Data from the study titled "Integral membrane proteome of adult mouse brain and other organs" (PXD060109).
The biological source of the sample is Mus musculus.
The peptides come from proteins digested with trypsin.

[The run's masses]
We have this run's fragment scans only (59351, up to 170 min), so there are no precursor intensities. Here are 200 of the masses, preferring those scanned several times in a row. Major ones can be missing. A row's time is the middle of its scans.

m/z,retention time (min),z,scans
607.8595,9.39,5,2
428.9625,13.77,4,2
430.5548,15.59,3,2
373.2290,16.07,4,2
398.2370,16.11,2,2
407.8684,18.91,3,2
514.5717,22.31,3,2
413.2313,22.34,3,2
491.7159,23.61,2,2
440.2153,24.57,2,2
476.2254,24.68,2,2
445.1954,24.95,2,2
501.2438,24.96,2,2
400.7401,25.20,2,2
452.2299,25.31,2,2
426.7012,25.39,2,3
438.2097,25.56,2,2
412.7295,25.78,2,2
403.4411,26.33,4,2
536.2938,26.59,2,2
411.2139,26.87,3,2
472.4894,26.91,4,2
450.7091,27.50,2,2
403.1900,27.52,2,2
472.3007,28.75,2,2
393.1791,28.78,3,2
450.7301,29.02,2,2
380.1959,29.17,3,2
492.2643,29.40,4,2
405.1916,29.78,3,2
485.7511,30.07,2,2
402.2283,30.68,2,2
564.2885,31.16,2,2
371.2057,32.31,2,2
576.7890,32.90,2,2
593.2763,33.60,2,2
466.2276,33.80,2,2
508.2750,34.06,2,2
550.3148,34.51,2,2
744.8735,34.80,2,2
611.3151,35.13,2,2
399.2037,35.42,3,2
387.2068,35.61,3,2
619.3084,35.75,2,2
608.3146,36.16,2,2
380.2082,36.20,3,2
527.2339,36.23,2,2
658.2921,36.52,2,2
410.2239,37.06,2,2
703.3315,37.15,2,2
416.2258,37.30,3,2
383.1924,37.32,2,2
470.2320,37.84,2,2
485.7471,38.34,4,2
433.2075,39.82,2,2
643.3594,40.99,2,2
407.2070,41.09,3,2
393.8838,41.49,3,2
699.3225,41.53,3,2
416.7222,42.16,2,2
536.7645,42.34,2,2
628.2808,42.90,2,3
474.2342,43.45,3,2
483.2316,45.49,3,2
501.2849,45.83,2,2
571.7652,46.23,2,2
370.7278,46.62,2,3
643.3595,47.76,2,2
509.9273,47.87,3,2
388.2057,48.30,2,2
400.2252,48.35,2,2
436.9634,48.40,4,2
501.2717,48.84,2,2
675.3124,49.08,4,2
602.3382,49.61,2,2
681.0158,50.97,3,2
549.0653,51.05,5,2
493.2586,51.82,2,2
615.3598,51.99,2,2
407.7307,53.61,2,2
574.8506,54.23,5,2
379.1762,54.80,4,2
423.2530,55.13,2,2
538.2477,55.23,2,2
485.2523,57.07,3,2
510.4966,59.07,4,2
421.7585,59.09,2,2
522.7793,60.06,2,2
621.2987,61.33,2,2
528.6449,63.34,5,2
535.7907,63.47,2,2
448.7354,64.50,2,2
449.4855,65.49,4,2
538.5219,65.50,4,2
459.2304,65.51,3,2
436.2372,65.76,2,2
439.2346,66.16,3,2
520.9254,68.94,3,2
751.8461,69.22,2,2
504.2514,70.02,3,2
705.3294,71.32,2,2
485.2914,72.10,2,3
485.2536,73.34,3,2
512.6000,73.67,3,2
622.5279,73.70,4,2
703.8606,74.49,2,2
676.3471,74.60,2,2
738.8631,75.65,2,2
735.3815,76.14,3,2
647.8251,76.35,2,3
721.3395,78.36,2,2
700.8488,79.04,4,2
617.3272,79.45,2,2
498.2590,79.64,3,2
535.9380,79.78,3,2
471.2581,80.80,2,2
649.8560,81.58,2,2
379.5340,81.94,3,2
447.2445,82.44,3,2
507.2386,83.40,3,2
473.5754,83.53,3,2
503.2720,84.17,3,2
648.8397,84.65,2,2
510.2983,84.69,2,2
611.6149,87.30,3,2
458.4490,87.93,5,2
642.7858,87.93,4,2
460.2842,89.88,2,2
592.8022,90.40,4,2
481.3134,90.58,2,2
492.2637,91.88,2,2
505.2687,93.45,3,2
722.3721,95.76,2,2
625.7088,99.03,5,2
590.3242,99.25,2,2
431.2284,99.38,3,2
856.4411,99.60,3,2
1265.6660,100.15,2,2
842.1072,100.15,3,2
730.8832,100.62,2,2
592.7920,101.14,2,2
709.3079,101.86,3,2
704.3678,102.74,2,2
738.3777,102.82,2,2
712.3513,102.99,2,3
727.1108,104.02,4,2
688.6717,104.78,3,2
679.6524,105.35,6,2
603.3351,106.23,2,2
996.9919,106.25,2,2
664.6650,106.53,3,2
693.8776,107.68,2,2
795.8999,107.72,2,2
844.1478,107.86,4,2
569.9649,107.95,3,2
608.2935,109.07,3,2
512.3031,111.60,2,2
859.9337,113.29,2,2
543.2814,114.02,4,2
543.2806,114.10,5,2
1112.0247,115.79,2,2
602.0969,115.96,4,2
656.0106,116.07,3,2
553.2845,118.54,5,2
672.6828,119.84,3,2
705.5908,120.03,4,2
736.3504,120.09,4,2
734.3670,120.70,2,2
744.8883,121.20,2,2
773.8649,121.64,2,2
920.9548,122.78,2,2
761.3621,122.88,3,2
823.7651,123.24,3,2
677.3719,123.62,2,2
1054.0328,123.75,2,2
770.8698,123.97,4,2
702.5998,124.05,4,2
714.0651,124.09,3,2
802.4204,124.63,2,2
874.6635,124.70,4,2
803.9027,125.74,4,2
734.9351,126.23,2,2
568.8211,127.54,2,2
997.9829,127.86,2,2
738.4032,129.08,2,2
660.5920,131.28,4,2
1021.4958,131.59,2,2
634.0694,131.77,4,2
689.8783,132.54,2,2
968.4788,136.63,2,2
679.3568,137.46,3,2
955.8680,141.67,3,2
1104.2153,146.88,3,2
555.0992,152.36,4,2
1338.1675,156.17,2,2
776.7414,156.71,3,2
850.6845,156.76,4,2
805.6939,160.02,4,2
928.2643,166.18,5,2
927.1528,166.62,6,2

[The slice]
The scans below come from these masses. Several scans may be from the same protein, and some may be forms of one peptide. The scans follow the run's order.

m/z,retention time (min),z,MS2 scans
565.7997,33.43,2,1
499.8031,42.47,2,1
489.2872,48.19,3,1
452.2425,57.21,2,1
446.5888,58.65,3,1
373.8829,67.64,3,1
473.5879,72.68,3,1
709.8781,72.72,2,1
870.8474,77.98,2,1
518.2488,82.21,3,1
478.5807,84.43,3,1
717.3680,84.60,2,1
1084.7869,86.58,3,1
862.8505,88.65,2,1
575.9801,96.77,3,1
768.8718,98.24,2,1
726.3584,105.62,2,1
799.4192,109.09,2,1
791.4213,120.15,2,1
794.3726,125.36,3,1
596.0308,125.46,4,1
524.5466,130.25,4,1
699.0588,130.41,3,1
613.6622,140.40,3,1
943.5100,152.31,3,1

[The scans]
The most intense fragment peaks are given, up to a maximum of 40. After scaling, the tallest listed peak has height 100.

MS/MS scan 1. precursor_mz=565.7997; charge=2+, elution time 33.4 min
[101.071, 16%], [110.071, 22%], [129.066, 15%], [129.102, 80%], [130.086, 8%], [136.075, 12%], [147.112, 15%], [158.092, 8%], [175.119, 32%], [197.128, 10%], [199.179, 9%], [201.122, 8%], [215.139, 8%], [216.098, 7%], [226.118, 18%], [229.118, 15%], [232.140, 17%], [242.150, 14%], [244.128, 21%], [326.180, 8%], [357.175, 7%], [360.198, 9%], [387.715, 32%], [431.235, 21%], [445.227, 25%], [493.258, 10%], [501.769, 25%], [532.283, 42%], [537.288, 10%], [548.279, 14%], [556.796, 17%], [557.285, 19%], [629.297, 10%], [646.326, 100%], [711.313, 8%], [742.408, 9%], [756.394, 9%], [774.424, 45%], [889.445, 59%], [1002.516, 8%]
Peak identities: 175.119: y1, 232.140: y2, 360.198: y3, 431.235: y4, 532.283: y5, 646.326: y6, 774.424: y7, 387.715: y7++, 889.445: y8, 445.227: y8++, 501.769: y9++, 537.288: y10++, 129.066: b2, 242.150: b3, 357.175: b4, 158.092: y1-NH3, 629.297: y6-NH3, 493.258: y9-NH3++, 101.071: a2, 556.796: parent-H2O++, 557.285: parent-NH3++, 201.122: LD-CO internal, 216.098: NT internal, 229.118: LD internal, 244.128: DK internal
Candidates, best first:
* GALDKNTAQGR (near certain)

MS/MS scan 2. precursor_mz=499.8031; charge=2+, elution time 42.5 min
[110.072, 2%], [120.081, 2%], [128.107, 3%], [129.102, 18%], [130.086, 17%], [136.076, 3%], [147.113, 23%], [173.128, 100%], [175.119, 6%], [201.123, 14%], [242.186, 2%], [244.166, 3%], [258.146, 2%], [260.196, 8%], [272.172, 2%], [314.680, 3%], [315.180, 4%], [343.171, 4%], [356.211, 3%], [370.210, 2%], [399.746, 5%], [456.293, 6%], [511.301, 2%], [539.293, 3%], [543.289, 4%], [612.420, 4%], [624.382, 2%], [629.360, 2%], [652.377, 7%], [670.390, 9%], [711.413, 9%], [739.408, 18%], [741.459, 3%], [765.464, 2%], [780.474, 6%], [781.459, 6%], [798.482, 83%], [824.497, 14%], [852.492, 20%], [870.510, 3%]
Peak identities: 147.113: y1, 260.196: y2, 612.420: y5, 741.459: y6, 798.482: y7, 399.746: y7++, 456.293: y8++, 201.123: b2, 258.146: b3, 543.289: b5, 739.408: b7, 370.210: b7++, 852.492: b8, 129.102: y1-H2O, 130.086: y1-NH3, 242.186: y2-H2O, 780.474: y7-H2O, 781.459: y7-NH3, 173.128: a2, 711.413: a7, 824.497: a8, 343.171: GER internal
Candidates, best first:
* SIGERPVLK (near certain)

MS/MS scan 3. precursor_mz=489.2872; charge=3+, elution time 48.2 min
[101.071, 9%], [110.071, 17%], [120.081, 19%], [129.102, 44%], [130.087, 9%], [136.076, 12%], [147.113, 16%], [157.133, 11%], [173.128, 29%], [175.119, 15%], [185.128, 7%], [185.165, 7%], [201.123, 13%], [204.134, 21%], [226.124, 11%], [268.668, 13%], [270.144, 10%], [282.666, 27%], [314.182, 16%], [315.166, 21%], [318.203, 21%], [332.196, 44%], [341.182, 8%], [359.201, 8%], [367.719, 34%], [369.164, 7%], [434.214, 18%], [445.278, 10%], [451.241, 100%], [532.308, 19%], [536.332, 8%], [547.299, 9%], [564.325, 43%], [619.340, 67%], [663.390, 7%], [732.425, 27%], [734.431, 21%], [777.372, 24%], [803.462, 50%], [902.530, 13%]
Peak identities: 147.113: y1, 204.134: y2, 332.196: y3, 445.278: y4, 532.308: y5, 619.340: y6, 732.425: y7, 803.462: y8, 902.530: y9, 314.182: b3, 451.241: b4, 226.124: b4++, 564.325: b5, 282.666: b5++, 663.390: b6, 734.431: b7, 367.719: b7++, 129.102: y1-H2O, 130.087: y1-NH3, 315.166: y3-NH3, 120.081: b2-H2O++, 434.214: b4-NH3, 547.299: b5-NH3, 359.201: b7-NH3++, 536.332: a5, 157.133: AI-CO internal, 173.128: IS-CO internal, 185.128: AI internal, 201.123: IS internal, 101.071: immonium Q, 110.071: immonium H
Candidates, best first:
* KQGHIVAISSIQGK (near certain)

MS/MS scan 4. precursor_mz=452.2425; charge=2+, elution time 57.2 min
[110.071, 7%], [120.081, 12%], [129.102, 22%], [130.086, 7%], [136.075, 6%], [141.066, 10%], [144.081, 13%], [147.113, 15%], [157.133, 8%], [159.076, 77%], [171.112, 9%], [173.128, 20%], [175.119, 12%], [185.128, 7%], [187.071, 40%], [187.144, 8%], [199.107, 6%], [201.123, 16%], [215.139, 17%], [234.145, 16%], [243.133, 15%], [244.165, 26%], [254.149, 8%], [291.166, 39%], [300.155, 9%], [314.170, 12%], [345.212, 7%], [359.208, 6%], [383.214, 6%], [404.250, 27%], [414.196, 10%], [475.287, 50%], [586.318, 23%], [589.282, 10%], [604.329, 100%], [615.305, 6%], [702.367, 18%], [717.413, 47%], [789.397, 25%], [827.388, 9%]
Peak identities: 147.113: y1, 234.145: y2, 291.166: y3, 404.250: y4, 475.287: y5, 604.329: y6, 717.413: y7, 359.208: y7++, 187.071: b2, 300.155: b3, 129.102: y1-H2O, 130.086: y1-NH3, 586.318: y6-H2O, 159.076: a2, 157.133: AI-CO internal, 171.112: LG internal, 185.128: AI internal, 215.139: IE-CO internal, 243.133: IE internal, 314.170: AIE internal
Candidates, best first:
* DAIEALGSK (near certain)

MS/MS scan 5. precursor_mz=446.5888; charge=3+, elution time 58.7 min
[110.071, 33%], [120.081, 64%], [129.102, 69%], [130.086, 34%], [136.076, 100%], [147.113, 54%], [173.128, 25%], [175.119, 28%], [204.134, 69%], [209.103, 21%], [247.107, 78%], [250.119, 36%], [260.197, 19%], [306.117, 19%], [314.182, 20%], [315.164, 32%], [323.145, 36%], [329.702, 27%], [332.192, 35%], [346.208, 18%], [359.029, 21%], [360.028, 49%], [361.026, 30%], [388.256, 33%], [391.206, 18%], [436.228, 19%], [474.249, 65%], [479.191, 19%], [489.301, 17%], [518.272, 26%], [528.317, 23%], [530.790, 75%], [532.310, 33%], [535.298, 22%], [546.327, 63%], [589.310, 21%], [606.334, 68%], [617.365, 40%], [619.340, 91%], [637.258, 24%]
Against scan 3, this peptide measures about 128.10 Da lighter. The peaks in common include that scan's y1, y2, y3, y5 and y6. Shifted by that mass: that scan's b4 to 323.145 (b3 here), b5 to 436.228 (b4 here), b6 to 535.298 (b5 here), b7 to 606.334 (b6 here).
Peak identities: 147.113: y1, 204.134: y2, 332.192: y3, 532.310: y5, 619.340: y6, 323.145: b3, 436.228: b4, 535.298: b5, 606.334: b6, 129.102: y1-H2O, 130.086: y1-NH3, 314.182: y3-H2O, 315.164: y3-NH3, 306.117: b3-NH3, 518.272: b5-NH3, 589.310: b6-NH3, 110.071: immonium H
Candidates, best first:
* QGHIVAISSIQGK (near certain)

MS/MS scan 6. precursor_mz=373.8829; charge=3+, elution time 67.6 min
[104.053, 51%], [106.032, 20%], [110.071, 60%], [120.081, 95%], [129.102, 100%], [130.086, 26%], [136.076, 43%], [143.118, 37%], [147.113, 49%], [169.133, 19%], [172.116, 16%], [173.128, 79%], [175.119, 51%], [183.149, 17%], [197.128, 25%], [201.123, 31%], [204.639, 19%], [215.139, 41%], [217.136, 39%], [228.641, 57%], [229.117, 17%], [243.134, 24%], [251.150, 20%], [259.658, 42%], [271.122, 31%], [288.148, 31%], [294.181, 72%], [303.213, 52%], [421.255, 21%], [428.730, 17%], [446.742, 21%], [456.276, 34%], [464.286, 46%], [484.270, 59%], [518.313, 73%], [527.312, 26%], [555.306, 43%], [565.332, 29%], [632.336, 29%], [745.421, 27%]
Peak identities: 147.113: y1, 294.181: y2, 464.286: y4, 565.332: y5, 288.148: b2, 484.270: b4, 555.306: b5, 129.102: y1-H2O, 130.086: y1-NH3, 271.122: b2-NH3, 456.276: a4, 527.312: a5, 104.053: immonium M, 120.081: immonium F
Candidates, best first:
* MRPVATGIFK (near certain)

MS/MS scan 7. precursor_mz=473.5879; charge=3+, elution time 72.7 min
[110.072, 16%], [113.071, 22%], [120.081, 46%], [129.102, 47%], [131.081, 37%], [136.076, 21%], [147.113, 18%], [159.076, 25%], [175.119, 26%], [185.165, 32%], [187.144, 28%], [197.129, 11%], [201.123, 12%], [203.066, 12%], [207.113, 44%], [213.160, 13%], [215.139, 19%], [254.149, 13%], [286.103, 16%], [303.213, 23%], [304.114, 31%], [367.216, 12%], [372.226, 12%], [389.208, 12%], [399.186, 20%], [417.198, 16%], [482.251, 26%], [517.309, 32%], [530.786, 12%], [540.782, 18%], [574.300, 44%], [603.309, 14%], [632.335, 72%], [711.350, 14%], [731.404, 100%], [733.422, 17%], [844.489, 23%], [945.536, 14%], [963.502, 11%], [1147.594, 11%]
Peak identities: 147.113: y1, 303.213: y2, 517.309: y4, 632.335: y5, 731.404: y6, 844.489: y7, 945.536: y8, 530.786: y9++, 1147.594: y10, 574.300: y10++, 159.076: b2, 129.102: y1-H2O, 254.149: b3-H2O, 131.081: a2, 185.165: IV-CO internal, 187.144: TI-CO internal, 197.129: TI-H2O internal, 201.123: IS internal, 203.066: SD internal, 213.160: IV internal, 215.139: TI internal, 286.103: SDT-H2O internal, 304.114: SDT internal, 417.198: TISD internal
Candidates, best first:
* GTISDTIVDVDRK (near certain)

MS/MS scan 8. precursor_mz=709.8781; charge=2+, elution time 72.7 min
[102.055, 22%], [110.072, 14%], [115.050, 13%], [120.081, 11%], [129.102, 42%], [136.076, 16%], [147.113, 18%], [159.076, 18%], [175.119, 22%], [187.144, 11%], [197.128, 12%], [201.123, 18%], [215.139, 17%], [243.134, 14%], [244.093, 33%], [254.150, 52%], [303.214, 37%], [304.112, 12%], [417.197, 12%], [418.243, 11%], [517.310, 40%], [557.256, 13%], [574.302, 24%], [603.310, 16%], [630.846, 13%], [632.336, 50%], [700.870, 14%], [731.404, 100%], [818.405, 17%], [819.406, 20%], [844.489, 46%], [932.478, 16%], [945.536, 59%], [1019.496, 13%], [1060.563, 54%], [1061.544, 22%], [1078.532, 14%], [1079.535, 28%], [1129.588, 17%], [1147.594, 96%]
The same neutral mass as scan 7, in a different charge state and at about the same time. Shared peaks include scan 7's y2, y4, y5, y6, y7, y8, y10 and y10++.
Peak identities: 147.113: y1, 303.214: y2, 418.243: y3, 517.310: y4, 632.336: y5, 731.404: y6, 844.489: y7, 945.536: y8, 1060.563: y9, 1147.594: y10, 574.302: y10++, 630.846: y11++, 159.076: b2, 129.102: y1-H2O, 1129.588: y10-H2O, 254.150: b3-H2O, 557.256: b6-H2O, 700.870: parent-H2O++, 187.144: TI-CO internal, 197.128: TI-H2O internal, 201.123: IS internal, 215.139: TI internal, 304.112: SDT internal, 417.197: TISD internal
Candidates, best first:
* GTISDTIVDVDRK (near certain)

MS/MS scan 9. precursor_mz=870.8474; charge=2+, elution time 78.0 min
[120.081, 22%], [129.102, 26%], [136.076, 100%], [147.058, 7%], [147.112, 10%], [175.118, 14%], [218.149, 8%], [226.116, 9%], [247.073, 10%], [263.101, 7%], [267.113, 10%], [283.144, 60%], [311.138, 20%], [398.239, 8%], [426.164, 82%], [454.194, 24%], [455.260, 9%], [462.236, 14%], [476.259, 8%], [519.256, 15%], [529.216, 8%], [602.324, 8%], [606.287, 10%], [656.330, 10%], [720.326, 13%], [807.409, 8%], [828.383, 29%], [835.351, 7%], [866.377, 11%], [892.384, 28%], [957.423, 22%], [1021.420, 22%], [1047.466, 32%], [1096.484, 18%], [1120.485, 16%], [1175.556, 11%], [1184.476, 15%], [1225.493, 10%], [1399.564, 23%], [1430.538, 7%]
Peak identities: 147.112: y1, 218.149: y2, 462.236: y4, 519.256: y5, 606.287: y6, 720.326: y7, 835.351: y8, 892.384: y9, 1021.420: y10, 1184.476: y11, 1430.538: y13, 311.138: b2, 426.164: b3, 129.102: y1-H2O, 398.239: y4-CH4SO, 455.260: y5-CH4SO, 656.330: y7-CH4SO, 828.383: y9-CH4SO, 957.423: y10-CH4SO, 1120.485: y11-CH4SO, 283.144: a2, 247.073: DM internal, 263.101: FD internal, 120.081: immonium F, 136.076: immonium Y
Candidates, best first:
* YFDMYEGDNSGPM[Oxidation]AK (near certain)

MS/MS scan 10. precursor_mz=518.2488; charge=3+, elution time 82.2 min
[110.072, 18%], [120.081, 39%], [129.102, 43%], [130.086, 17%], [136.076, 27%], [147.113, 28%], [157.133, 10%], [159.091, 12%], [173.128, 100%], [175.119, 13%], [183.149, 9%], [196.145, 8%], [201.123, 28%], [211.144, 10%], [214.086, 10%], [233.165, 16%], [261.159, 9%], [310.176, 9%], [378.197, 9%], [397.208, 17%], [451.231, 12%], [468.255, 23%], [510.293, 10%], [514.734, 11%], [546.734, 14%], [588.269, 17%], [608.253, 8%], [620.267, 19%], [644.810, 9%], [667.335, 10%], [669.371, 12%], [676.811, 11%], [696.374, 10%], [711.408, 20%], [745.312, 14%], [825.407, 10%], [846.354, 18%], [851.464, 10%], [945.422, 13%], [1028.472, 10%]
Peak identities: 147.113: y1, 378.197: y4, 608.253: y6, 745.312: y7, 846.354: y8, 945.422: y9, 546.734: y10++, 620.267: y11++, 676.811: y12++, 201.123: b2, 588.269: b10++, 129.102: y1-H2O, 130.086: y1-NH3, 514.734: y10-CH4SO++, 644.810: y12-CH4SO++, 173.128: a2, 233.165: LF-CO internal, 261.159: LF internal, 110.072: immonium H, 120.081: immonium F
Candidates, best first:
* SLLFM[Oxidation]VTHDDGSSK (near certain)
Probable second peptide in the scan: KPNQPYEWISYK (3+, m/z 518.26): 310.176: y2, 397.208: y3, 468.255: b4, 510.293: y4, 696.374: y5, 825.407: y6

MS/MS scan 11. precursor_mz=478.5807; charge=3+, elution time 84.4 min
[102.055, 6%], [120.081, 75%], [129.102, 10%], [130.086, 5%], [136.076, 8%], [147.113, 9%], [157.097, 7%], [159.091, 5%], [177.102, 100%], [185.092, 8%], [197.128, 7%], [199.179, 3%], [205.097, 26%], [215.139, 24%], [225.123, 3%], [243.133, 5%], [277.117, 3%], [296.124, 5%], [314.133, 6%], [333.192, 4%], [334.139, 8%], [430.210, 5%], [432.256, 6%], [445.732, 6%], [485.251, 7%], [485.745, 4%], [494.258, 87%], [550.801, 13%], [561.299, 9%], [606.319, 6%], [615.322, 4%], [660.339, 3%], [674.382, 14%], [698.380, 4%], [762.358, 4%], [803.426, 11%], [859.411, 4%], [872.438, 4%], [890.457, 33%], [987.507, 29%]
Peak identities: 147.113: y1, 432.256: y3, 561.299: y4, 674.382: y5, 803.426: y6, 890.457: y7, 445.732: y7++, 987.507: y8, 494.258: y8++, 550.801: y9++, 615.322: y10++, 205.097: b2, 334.139: b3, 129.102: y1-H2O, 130.086: y1-NH3, 872.438: y7-H2O, 485.251: y8-H2O++, 485.745: y8-NH3++, 606.319: y10-H2O++, 177.102: a2, 157.097: PS-CO internal, 185.092: PS internal, 215.139: EL-CO internal, 225.123: EL-H2O internal, 243.133: EL internal, 277.117: FE internal, 296.124: PSE-H2O internal, 314.133: PSE internal, 102.055: immonium E, 120.081: immonium F
Candidates, best first:
* GFELPSEIEREK (near certain)

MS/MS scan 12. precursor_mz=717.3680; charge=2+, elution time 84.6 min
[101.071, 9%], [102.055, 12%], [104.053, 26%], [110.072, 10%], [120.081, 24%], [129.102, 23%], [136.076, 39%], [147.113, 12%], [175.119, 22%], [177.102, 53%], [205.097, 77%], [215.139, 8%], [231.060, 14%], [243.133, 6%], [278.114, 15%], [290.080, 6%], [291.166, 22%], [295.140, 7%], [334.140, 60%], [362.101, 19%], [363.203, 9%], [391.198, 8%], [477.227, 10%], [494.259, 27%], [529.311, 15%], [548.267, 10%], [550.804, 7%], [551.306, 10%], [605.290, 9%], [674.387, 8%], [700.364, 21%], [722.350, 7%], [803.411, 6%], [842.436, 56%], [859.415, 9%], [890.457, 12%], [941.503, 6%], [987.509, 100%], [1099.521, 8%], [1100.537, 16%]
Same neutral mass as scan 11, in a different charge state and at about the same time. Shared peaks include scan 11's b2, b3, y1, y5, y7, y8, y8++ and y9++.
Peak identities: 147.113: y1, 674.387: y5, 890.457: y7, 987.509: y8, 494.259: y8++, 550.804: y9++, 205.097: b2, 334.140: b3, 129.102: y1-H2O, 177.102: a2, 215.139: EL-CO internal, 243.133: EL internal, 102.055: immonium E, 120.081: immonium F
Candidates, best first:
* GFELPSEIEREK (near certain)

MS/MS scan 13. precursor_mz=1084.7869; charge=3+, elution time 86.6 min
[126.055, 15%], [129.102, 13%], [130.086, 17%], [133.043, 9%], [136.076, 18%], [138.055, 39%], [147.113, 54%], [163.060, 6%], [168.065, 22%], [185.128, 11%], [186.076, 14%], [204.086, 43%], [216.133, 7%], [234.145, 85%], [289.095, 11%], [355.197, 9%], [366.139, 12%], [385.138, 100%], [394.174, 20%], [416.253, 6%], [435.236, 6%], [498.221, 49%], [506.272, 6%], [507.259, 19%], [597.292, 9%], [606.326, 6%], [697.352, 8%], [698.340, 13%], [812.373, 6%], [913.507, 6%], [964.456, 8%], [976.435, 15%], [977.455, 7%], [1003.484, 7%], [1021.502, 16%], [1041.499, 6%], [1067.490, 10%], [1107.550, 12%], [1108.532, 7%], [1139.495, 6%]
Peak identities: nothing assigned
Candidates, best first: unassigned

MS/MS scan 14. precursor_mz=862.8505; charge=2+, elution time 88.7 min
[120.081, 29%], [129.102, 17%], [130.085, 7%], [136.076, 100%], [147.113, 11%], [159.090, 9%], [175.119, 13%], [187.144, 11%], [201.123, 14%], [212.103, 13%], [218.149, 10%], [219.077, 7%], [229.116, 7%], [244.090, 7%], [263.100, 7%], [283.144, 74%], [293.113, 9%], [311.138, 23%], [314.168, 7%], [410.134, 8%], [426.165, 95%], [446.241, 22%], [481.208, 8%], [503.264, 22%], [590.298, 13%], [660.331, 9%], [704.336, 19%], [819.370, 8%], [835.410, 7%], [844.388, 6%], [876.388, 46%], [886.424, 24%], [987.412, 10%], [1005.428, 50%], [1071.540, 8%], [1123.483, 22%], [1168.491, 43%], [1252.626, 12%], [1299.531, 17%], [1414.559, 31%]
Compared with scan 9, the neutral mass is about 15.99 Da lighter. Shared peaks include that scan's b2, b3, y1 and y2. Moved by the same mass: that scan's y4 to 446.241, y5 to 503.264, y6 to 590.298, y7 to 704.336, y8 to 819.370.
Peak identities: 147.113: y1, 218.149: y2, 446.241: y4, 503.264: y5, 590.298: y6, 704.336: y7, 819.370: y8, 876.388: y9, 1005.428: y10, 1168.491: y11, 1299.531: y12, 1414.559: y13, 311.138: b2, 426.165: b3, 129.102: y1-H2O, 130.085: y1-NH3, 201.123: y2-NH3, 987.412: y10-H2O, 283.144: a2, 263.100: FD internal, 293.113: YE internal, 120.081: immonium F, 136.076: immonium Y
Candidates, best first:
* YFDMYEGDNSGPMAK (near certain)

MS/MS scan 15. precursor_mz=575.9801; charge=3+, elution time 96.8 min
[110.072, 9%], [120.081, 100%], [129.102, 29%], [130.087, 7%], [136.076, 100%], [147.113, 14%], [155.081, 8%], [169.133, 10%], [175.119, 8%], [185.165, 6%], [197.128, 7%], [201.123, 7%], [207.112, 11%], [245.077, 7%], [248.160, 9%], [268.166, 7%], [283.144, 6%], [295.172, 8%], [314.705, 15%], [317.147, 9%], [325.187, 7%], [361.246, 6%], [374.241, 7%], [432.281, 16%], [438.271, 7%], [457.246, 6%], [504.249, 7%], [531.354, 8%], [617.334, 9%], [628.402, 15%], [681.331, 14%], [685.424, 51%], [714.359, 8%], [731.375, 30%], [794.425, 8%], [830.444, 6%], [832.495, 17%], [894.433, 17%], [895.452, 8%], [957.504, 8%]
Peak identities: 147.113: y1, 248.160: y2, 361.246: y3, 432.281: y4, 531.354: y5, 628.402: y6, 314.705: y6++, 685.424: y7, 832.495: y8, 504.249: b4, 617.334: b5, 731.375: b6, 894.433: b7, 129.102: y1-H2O, 130.087: y1-NH3, 830.444: b7-CH4SO, 155.081: GP internal, 169.133: PV-CO internal, 197.128: PV internal, 268.166: PVA internal, 325.187: GPVA internal, 120.081: immonium F, 136.076: immonium Y
Candidates, best first:
* KVM[Oxidation]EINYFGPVALTK (near certain)

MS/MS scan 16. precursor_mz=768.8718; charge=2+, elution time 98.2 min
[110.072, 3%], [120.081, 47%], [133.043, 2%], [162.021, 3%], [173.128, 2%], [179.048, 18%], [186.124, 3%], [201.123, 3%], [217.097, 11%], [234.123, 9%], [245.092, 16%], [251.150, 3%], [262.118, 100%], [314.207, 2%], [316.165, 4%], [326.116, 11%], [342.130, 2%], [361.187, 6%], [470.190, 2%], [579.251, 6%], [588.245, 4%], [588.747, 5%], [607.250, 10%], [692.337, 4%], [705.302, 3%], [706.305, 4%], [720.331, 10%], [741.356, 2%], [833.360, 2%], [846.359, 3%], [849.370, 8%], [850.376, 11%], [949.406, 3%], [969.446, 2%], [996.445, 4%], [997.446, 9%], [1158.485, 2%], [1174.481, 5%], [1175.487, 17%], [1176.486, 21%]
Peak identities: 846.359: y8, 201.123: b2, 314.207: b3, 173.128: a2, 110.072: immonium H, 120.081: immonium F
Candidates, best first:
* SLLFMVTHDDGSSK (toss-up)
Probable second peptide in the scan: FNVPEDQHLEFC[Carbamidomethyl] (2+, m/z 767.83): 179.048: y1, 262.118: b2, 326.116: y2, 361.187: b3, 705.302: y5, 833.360: y6, 1174.481: y9

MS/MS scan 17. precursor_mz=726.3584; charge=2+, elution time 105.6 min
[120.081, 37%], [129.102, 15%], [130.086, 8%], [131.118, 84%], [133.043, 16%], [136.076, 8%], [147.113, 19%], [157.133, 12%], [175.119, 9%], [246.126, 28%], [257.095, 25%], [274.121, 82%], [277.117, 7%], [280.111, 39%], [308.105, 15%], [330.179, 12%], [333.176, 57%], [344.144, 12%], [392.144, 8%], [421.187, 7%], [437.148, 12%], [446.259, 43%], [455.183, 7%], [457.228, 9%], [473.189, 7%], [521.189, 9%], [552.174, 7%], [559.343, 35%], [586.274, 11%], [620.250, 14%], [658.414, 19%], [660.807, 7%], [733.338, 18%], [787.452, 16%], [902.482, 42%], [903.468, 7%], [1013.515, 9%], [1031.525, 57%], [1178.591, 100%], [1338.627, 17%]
Peak identities: 147.113: y1, 333.176: y3, 446.259: y4, 559.343: y5, 658.414: y6, 787.452: y7, 902.482: y8, 1031.525: y9, 1178.591: y10, 1338.627: y11, 274.121: b2, 421.187: b3, 129.102: y1-H2O, 130.086: y1-NH3, 1013.515: y9-H2O, 660.807: y11-H2O++, 246.126: a2, 277.117: FE internal, 280.111: C[Carbamidomethyl]F-CO internal, 308.105: C[Carbamidomethyl]F internal, 344.144: DEV internal, 392.144: FED internal, 437.148: C[Carbamidomethyl]FE internal, 457.228: DEVL internal, 473.189: EDEV internal, 521.189: FEDE internal, 552.174: C[Carbamidomethyl]FED internal, 120.081: immonium F, 133.043: immonium C(cam)
Candidates, best first:
* IC[Carbamidomethyl]FEDEVLIGEK (near certain)

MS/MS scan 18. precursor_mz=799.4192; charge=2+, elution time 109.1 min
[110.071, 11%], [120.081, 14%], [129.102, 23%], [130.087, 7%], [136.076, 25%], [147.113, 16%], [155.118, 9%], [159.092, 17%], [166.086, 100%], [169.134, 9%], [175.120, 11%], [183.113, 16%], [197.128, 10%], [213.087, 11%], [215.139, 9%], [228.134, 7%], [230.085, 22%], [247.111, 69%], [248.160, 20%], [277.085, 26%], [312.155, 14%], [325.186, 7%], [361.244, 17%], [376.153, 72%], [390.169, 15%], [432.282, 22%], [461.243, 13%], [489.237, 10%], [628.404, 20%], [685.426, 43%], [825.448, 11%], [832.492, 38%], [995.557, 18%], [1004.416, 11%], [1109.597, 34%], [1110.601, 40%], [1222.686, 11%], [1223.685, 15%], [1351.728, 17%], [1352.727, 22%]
Compared with scan 15, the neutral mass is about 128.09 Da lighter. Shared peaks include scan 15's y1, y2, y3, y4, y6, y7 and y8. Moved by the same mass: scan 15's b4 to 376.153 (b3 here), b5 to 489.237 (b4 here).
Peak identities: 147.113: y1, 248.160: y2, 361.244: y3, 432.282: y4, 628.404: y6, 685.426: y7, 832.492: y8, 995.557: y9, 1109.597: y10, 1222.686: y11, 1351.728: y12, 247.111: b2, 376.153: b3, 489.237: b4, 129.102: y1-H2O, 130.087: y1-NH3, 183.113: b2-CH4SO, 312.155: b3-CH4SO, 461.243: a4, 169.134: PV-CO internal, 197.128: PV internal, 215.139: LT internal, 228.134: IN internal, 277.085: M[Oxidation]E internal, 325.186: GPVA internal, 390.169: M[Oxidation]EI internal, 120.081: immonium F, 136.076: immonium Y, 1110.601: y10 isotope, 1223.685: y11 isotope, 1352.727: y12 isotope
Candidates, best first:
* VM[Oxidation]EINYFGPVALTK (near certain)

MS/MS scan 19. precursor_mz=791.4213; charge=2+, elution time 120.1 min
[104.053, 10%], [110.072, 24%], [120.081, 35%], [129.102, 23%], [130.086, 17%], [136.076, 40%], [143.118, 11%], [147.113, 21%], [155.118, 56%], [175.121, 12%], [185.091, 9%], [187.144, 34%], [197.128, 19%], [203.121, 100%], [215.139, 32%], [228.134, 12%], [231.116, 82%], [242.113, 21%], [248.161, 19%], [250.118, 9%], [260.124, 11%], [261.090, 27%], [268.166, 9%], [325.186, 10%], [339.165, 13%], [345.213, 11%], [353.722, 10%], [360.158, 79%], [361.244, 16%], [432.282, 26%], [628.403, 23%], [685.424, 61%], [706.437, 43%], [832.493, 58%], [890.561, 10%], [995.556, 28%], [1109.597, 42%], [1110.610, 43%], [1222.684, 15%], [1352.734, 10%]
Against scan 18, the neutral mass is about 16.00 Da lighter. The peaks in common include scan 18's y3, y4, y6, y7, y8, y9, y10 and y11. Shifted by that mass: that scan's b2 to 231.116, b3 to 360.158.
Peak identities: 147.113: y1, 248.161: y2, 361.244: y3, 432.282: y4, 628.403: y6, 685.424: y7, 832.493: y8, 995.556: y9, 1109.597: y10, 1222.684: y11, 231.116: b2, 360.158: b3, 129.102: y1-H2O, 130.086: y1-NH3, 203.121: a2, 187.144: LT-CO internal, 197.128: PV internal, 215.139: LT internal, 228.134: IN internal, 261.090: ME internal, 268.166: PVA internal, 325.186: GPVA internal, 104.053: immonium M, 120.081: immonium F, 136.076: immonium Y, 1110.610: y10 isotope
Candidates, best first:
* VMEINYFGPVALTK (near certain)

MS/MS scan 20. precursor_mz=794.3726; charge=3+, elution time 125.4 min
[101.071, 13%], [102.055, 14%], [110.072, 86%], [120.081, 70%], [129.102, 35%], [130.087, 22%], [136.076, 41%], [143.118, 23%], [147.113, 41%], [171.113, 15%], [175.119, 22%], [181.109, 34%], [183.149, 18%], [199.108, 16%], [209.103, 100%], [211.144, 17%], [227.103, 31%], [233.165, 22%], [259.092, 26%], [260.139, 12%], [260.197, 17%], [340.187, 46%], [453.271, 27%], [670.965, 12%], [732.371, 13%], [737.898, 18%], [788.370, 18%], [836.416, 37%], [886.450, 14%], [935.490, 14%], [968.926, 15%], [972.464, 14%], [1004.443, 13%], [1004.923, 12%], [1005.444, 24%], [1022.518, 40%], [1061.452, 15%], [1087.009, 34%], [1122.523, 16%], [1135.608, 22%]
Peak identities: 147.113: y1, 260.197: y2, 972.464: y16++, 1087.009: y18++, 1122.523: y19++, 209.103: b2, 968.926: b16++, 1004.443: b17++, 1061.452: b18++, 129.102: y1-H2O, 130.087: y1-NH3, 181.109: a2, 788.370: parent-H2O+++, 259.092: EE internal, 101.071: immonium Q, 102.055: immonium E, 110.072: immonium H, 120.081: immonium F
Candidates, best first:
* HATQAFFDC[Carbamidomethyl]LRAEMEEANIK (very likely)

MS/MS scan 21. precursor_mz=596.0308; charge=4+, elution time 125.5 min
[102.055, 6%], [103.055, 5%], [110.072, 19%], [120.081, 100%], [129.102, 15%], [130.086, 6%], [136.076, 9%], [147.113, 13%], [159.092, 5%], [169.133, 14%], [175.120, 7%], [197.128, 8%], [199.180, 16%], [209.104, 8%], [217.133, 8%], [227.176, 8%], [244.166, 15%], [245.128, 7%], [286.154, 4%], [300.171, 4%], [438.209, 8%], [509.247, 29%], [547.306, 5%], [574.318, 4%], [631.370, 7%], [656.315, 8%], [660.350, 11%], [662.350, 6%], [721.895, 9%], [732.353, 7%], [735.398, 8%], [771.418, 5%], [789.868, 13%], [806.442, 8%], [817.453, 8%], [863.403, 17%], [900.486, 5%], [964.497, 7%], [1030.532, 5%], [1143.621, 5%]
Peak identities: 147.113: y1, 574.318: y5, 732.353: y12++, 789.868: y13++, 863.403: y14++, 209.104: b2, 438.209: b4, 509.247: b5, 656.315: b6, 129.102: y1-H2O, 130.086: y1-NH3, 102.055: immonium E, 110.072: immonium H, 120.081: immonium F
Candidates, best first:
* HATQAFFDC[Carbamidomethyl]LRAEMEEANIK (very likely)

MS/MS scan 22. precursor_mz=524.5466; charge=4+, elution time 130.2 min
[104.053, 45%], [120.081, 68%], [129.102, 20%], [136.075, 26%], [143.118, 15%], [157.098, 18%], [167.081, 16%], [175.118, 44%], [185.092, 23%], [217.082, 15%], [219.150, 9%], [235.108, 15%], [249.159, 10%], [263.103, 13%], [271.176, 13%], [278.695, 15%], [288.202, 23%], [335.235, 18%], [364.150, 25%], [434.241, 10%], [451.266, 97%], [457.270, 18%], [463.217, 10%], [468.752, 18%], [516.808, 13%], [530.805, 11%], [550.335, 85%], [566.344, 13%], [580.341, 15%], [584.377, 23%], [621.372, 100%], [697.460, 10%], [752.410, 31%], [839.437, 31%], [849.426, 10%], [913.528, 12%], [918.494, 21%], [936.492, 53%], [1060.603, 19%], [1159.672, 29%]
Peak identities: 175.118: y1, 288.202: y2, 451.266: y3, 550.335: y4, 621.372: y5, 752.410: y6, 839.437: y7, 936.492: y8, 468.752: y8++, 129.102: b2++, 584.377: b5, 697.460: b6, 913.528: b8, 457.270: b8++, 1060.603: b9, 530.805: b9++, 1159.672: b10, 580.341: b10++, 271.176: y2-NH3, 434.241: y3-NH3, 918.494: y8-H2O, 157.098: PS-CO internal, 167.081: PS-H2O internal, 185.092: PS internal, 217.082: TD internal, 235.108: DF-CO internal, 263.103: DF internal, 364.150: TDF internal, 463.217: TDFV internal, 104.053: immonium M, 120.081: immonium F, 136.075: immonium Y
Candidates, best first:
* KKDVLLTDFVPSMAVYIR (near certain)

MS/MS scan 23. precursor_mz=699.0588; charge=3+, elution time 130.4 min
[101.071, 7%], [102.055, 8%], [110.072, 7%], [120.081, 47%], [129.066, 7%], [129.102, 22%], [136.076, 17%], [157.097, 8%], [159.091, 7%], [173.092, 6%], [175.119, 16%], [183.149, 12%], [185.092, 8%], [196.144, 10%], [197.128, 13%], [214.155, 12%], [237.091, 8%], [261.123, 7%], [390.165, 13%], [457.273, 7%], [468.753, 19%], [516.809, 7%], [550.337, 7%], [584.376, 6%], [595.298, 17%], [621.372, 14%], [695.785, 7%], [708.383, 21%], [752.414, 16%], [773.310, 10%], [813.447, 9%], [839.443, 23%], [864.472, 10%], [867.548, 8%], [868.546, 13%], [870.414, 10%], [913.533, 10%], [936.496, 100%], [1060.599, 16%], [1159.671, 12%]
The same neutral mass as scan 22, in a different charge state and at about the same time. Shared peaks include scan 22's b10, y1, y4, y5, y6, y7, y8 and y8++.
Peak identities: 175.119: y1, 550.337: y4, 621.372: y5, 752.414: y6, 839.443: y7, 936.496: y8, 468.753: y8++, 129.102: b2++, 584.376: b5, 913.533: b8, 457.273: b8++, 1060.599: b9, 1159.671: b10, 157.097: PS-CO internal, 185.092: PS internal, 197.128: VP internal, 120.081: immonium F, 136.076: immonium Y
Candidates, best first:
* KKDVLLTDFVPSMAVYIR (near certain)

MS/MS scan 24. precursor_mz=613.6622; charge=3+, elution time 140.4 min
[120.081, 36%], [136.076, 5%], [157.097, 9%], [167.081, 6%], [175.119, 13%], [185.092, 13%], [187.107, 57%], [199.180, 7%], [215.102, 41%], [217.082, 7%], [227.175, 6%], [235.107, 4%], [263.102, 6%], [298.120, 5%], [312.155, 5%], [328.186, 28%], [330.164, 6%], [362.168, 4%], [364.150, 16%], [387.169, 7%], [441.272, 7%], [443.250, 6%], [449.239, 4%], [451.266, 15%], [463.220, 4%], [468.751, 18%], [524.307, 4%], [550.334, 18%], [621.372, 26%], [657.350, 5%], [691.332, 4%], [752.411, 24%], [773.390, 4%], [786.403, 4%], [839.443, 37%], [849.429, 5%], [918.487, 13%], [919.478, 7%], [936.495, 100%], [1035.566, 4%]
Relative to scan 23, the neutral mass is about 256.19 Da lighter. Recurring here: that scan's y1, y4, y5, y6, y7, y8 and y8++. Shifted by that mass: scan 23's b5 to 328.186 (b3 here), b8 to 657.350 (b6 here).
Peak identities: 175.119: y1, 451.266: y3, 550.334: y4, 621.372: y5, 752.411: y6, 839.443: y7, 936.495: y8, 468.751: y8++, 1035.566: y9, 215.102: b2, 328.186: b3, 441.272: b4, 657.350: b6, 918.487: y8-H2O, 919.478: y8-NH3, 524.307: b5-H2O, 786.403: b7-H2O, 187.107: a2, 157.097: PS-CO internal, 167.081: PS-H2O internal, 185.092: PS internal, 199.180: LL-CO internal, 217.082: TD internal, 227.175: LL internal, 235.107: DF-CO internal, 263.102: DF internal, 312.155: LTD-H2O internal, 330.164: LTD internal, 364.150: TDF internal, 387.169: PSMA internal, 443.250: LLTD internal, 463.220: TDFV internal, 120.081: immonium F, 136.076: immonium Y
Candidates, best first:
* DVLLTDFVPSMAVYIR (near certain)

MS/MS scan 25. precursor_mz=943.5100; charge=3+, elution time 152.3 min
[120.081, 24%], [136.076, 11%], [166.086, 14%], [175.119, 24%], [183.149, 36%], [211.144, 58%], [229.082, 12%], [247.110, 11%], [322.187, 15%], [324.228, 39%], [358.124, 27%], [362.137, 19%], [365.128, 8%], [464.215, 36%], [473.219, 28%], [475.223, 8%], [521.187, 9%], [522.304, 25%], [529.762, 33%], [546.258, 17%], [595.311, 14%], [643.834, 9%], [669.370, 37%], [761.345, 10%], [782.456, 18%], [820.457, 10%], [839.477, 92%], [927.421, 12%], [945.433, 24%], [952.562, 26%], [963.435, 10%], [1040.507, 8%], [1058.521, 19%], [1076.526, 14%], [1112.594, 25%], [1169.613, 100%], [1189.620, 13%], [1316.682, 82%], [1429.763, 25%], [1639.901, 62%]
Peak identities: 175.119: y1, 322.187: y2, 522.304: y4, 669.370: y5, 782.456: y6, 839.477: y7, 952.562: y8, 1112.594: y9, 1169.613: y10, 1316.682: y11, 1429.763: y12, 1639.901: y14, 820.457: y14++, 247.110: b2, 362.137: b3, 475.223: b4, 546.258: b5, 761.345: b7, 963.435: b9, 1076.526: b10, 1189.620: b11, 945.433: b9-H2O, 1058.521: b10-H2O, 183.149: LP-CO internal, 211.144: LP internal, 324.228: ILP internal, 365.128: FGC[Carbamidomethyl] internal, 120.081: immonium F
Candidates, best first:
* VM[Oxidation]DLASQTTILPLLFGC[Carbamidomethyl]LGIFSLFR (near certain)

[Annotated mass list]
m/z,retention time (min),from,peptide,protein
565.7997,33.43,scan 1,GALDKNTAQGR,Dhrs7b
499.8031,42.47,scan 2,SIGERPVLK,Fam3b
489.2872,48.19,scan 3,KQGHIVAISSIQGK,Dhrs7b
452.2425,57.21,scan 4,DAIEALGSK,Fam3b
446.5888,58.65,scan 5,QGHIVAISSIQGK,Dhrs7b
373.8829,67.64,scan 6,MRPVATGIFK,Fam3b
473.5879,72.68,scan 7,GTISDTIVDVDRK,Dhrs7b
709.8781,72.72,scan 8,GTISDTIVDVDRK,Dhrs7b
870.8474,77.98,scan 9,YFDMYEGDNSGPM[Oxidation]AK,Fam3b
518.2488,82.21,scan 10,SLLFM[Oxidation]VTHDDGSSK,Fam3b
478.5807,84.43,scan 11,GFELPSEIEREK,Fam3b
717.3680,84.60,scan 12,GFELPSEIEREK,Fam3b
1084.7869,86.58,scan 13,unknown,-
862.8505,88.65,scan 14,YFDMYEGDNSGPMAK,Fam3b
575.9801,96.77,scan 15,KVM[Oxidation]EINYFGPVALTK,Dhrs7b
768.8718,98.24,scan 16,SLLFMVTHDDGSSK (uncertain),"Fam3b, if the peptide is right"
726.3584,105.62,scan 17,IC[Carbamidomethyl]FEDEVLIGEK,Fam3b
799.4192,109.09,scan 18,VM[Oxidation]EINYFGPVALTK,Dhrs7b
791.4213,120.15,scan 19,VMEINYFGPVALTK,Dhrs7b
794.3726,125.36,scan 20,HATQAFFDC[Carbamidomethyl]LRAEMEEANIK,Dhrs7b
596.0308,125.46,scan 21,HATQAFFDC[Carbamidomethyl]LRAEMEEANIK,Dhrs7b
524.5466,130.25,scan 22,KKDVLLTDFVPSMAVYIR,Dhrs7b
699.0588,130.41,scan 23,KKDVLLTDFVPSMAVYIR,Dhrs7b
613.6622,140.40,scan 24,DVLLTDFVPSMAVYIR,Dhrs7b
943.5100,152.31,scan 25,VM[Oxidation]DLASQTTILPLLFGC[Carbamidomethyl]LGIFSLFR,Dhrs7b

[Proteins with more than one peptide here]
- Scans 1, 3, 5, 7, 8, 15, 18, 19, 20, 21, 22, 23, 24 and 25: 10 peptides of Dehydrogenase/reductase SDR family member 7B (Dhrs7b, Q99J47). These scans cover residues 15-39, 147-173, 183-196, 210-229, 255-265 and 282-299 of its 323 residues.
- Scans 2, 4, 6, 9, 10, 11, 12, 14 and 17: 7 peptides of Protein FAM3B (Fam3b, Q9D309). These scans cover residues 1-10, 46-54, 90-101, 126-140, 149-162, 169-177 and 195-206 of its 235 residues. Scan 16 may belong here too.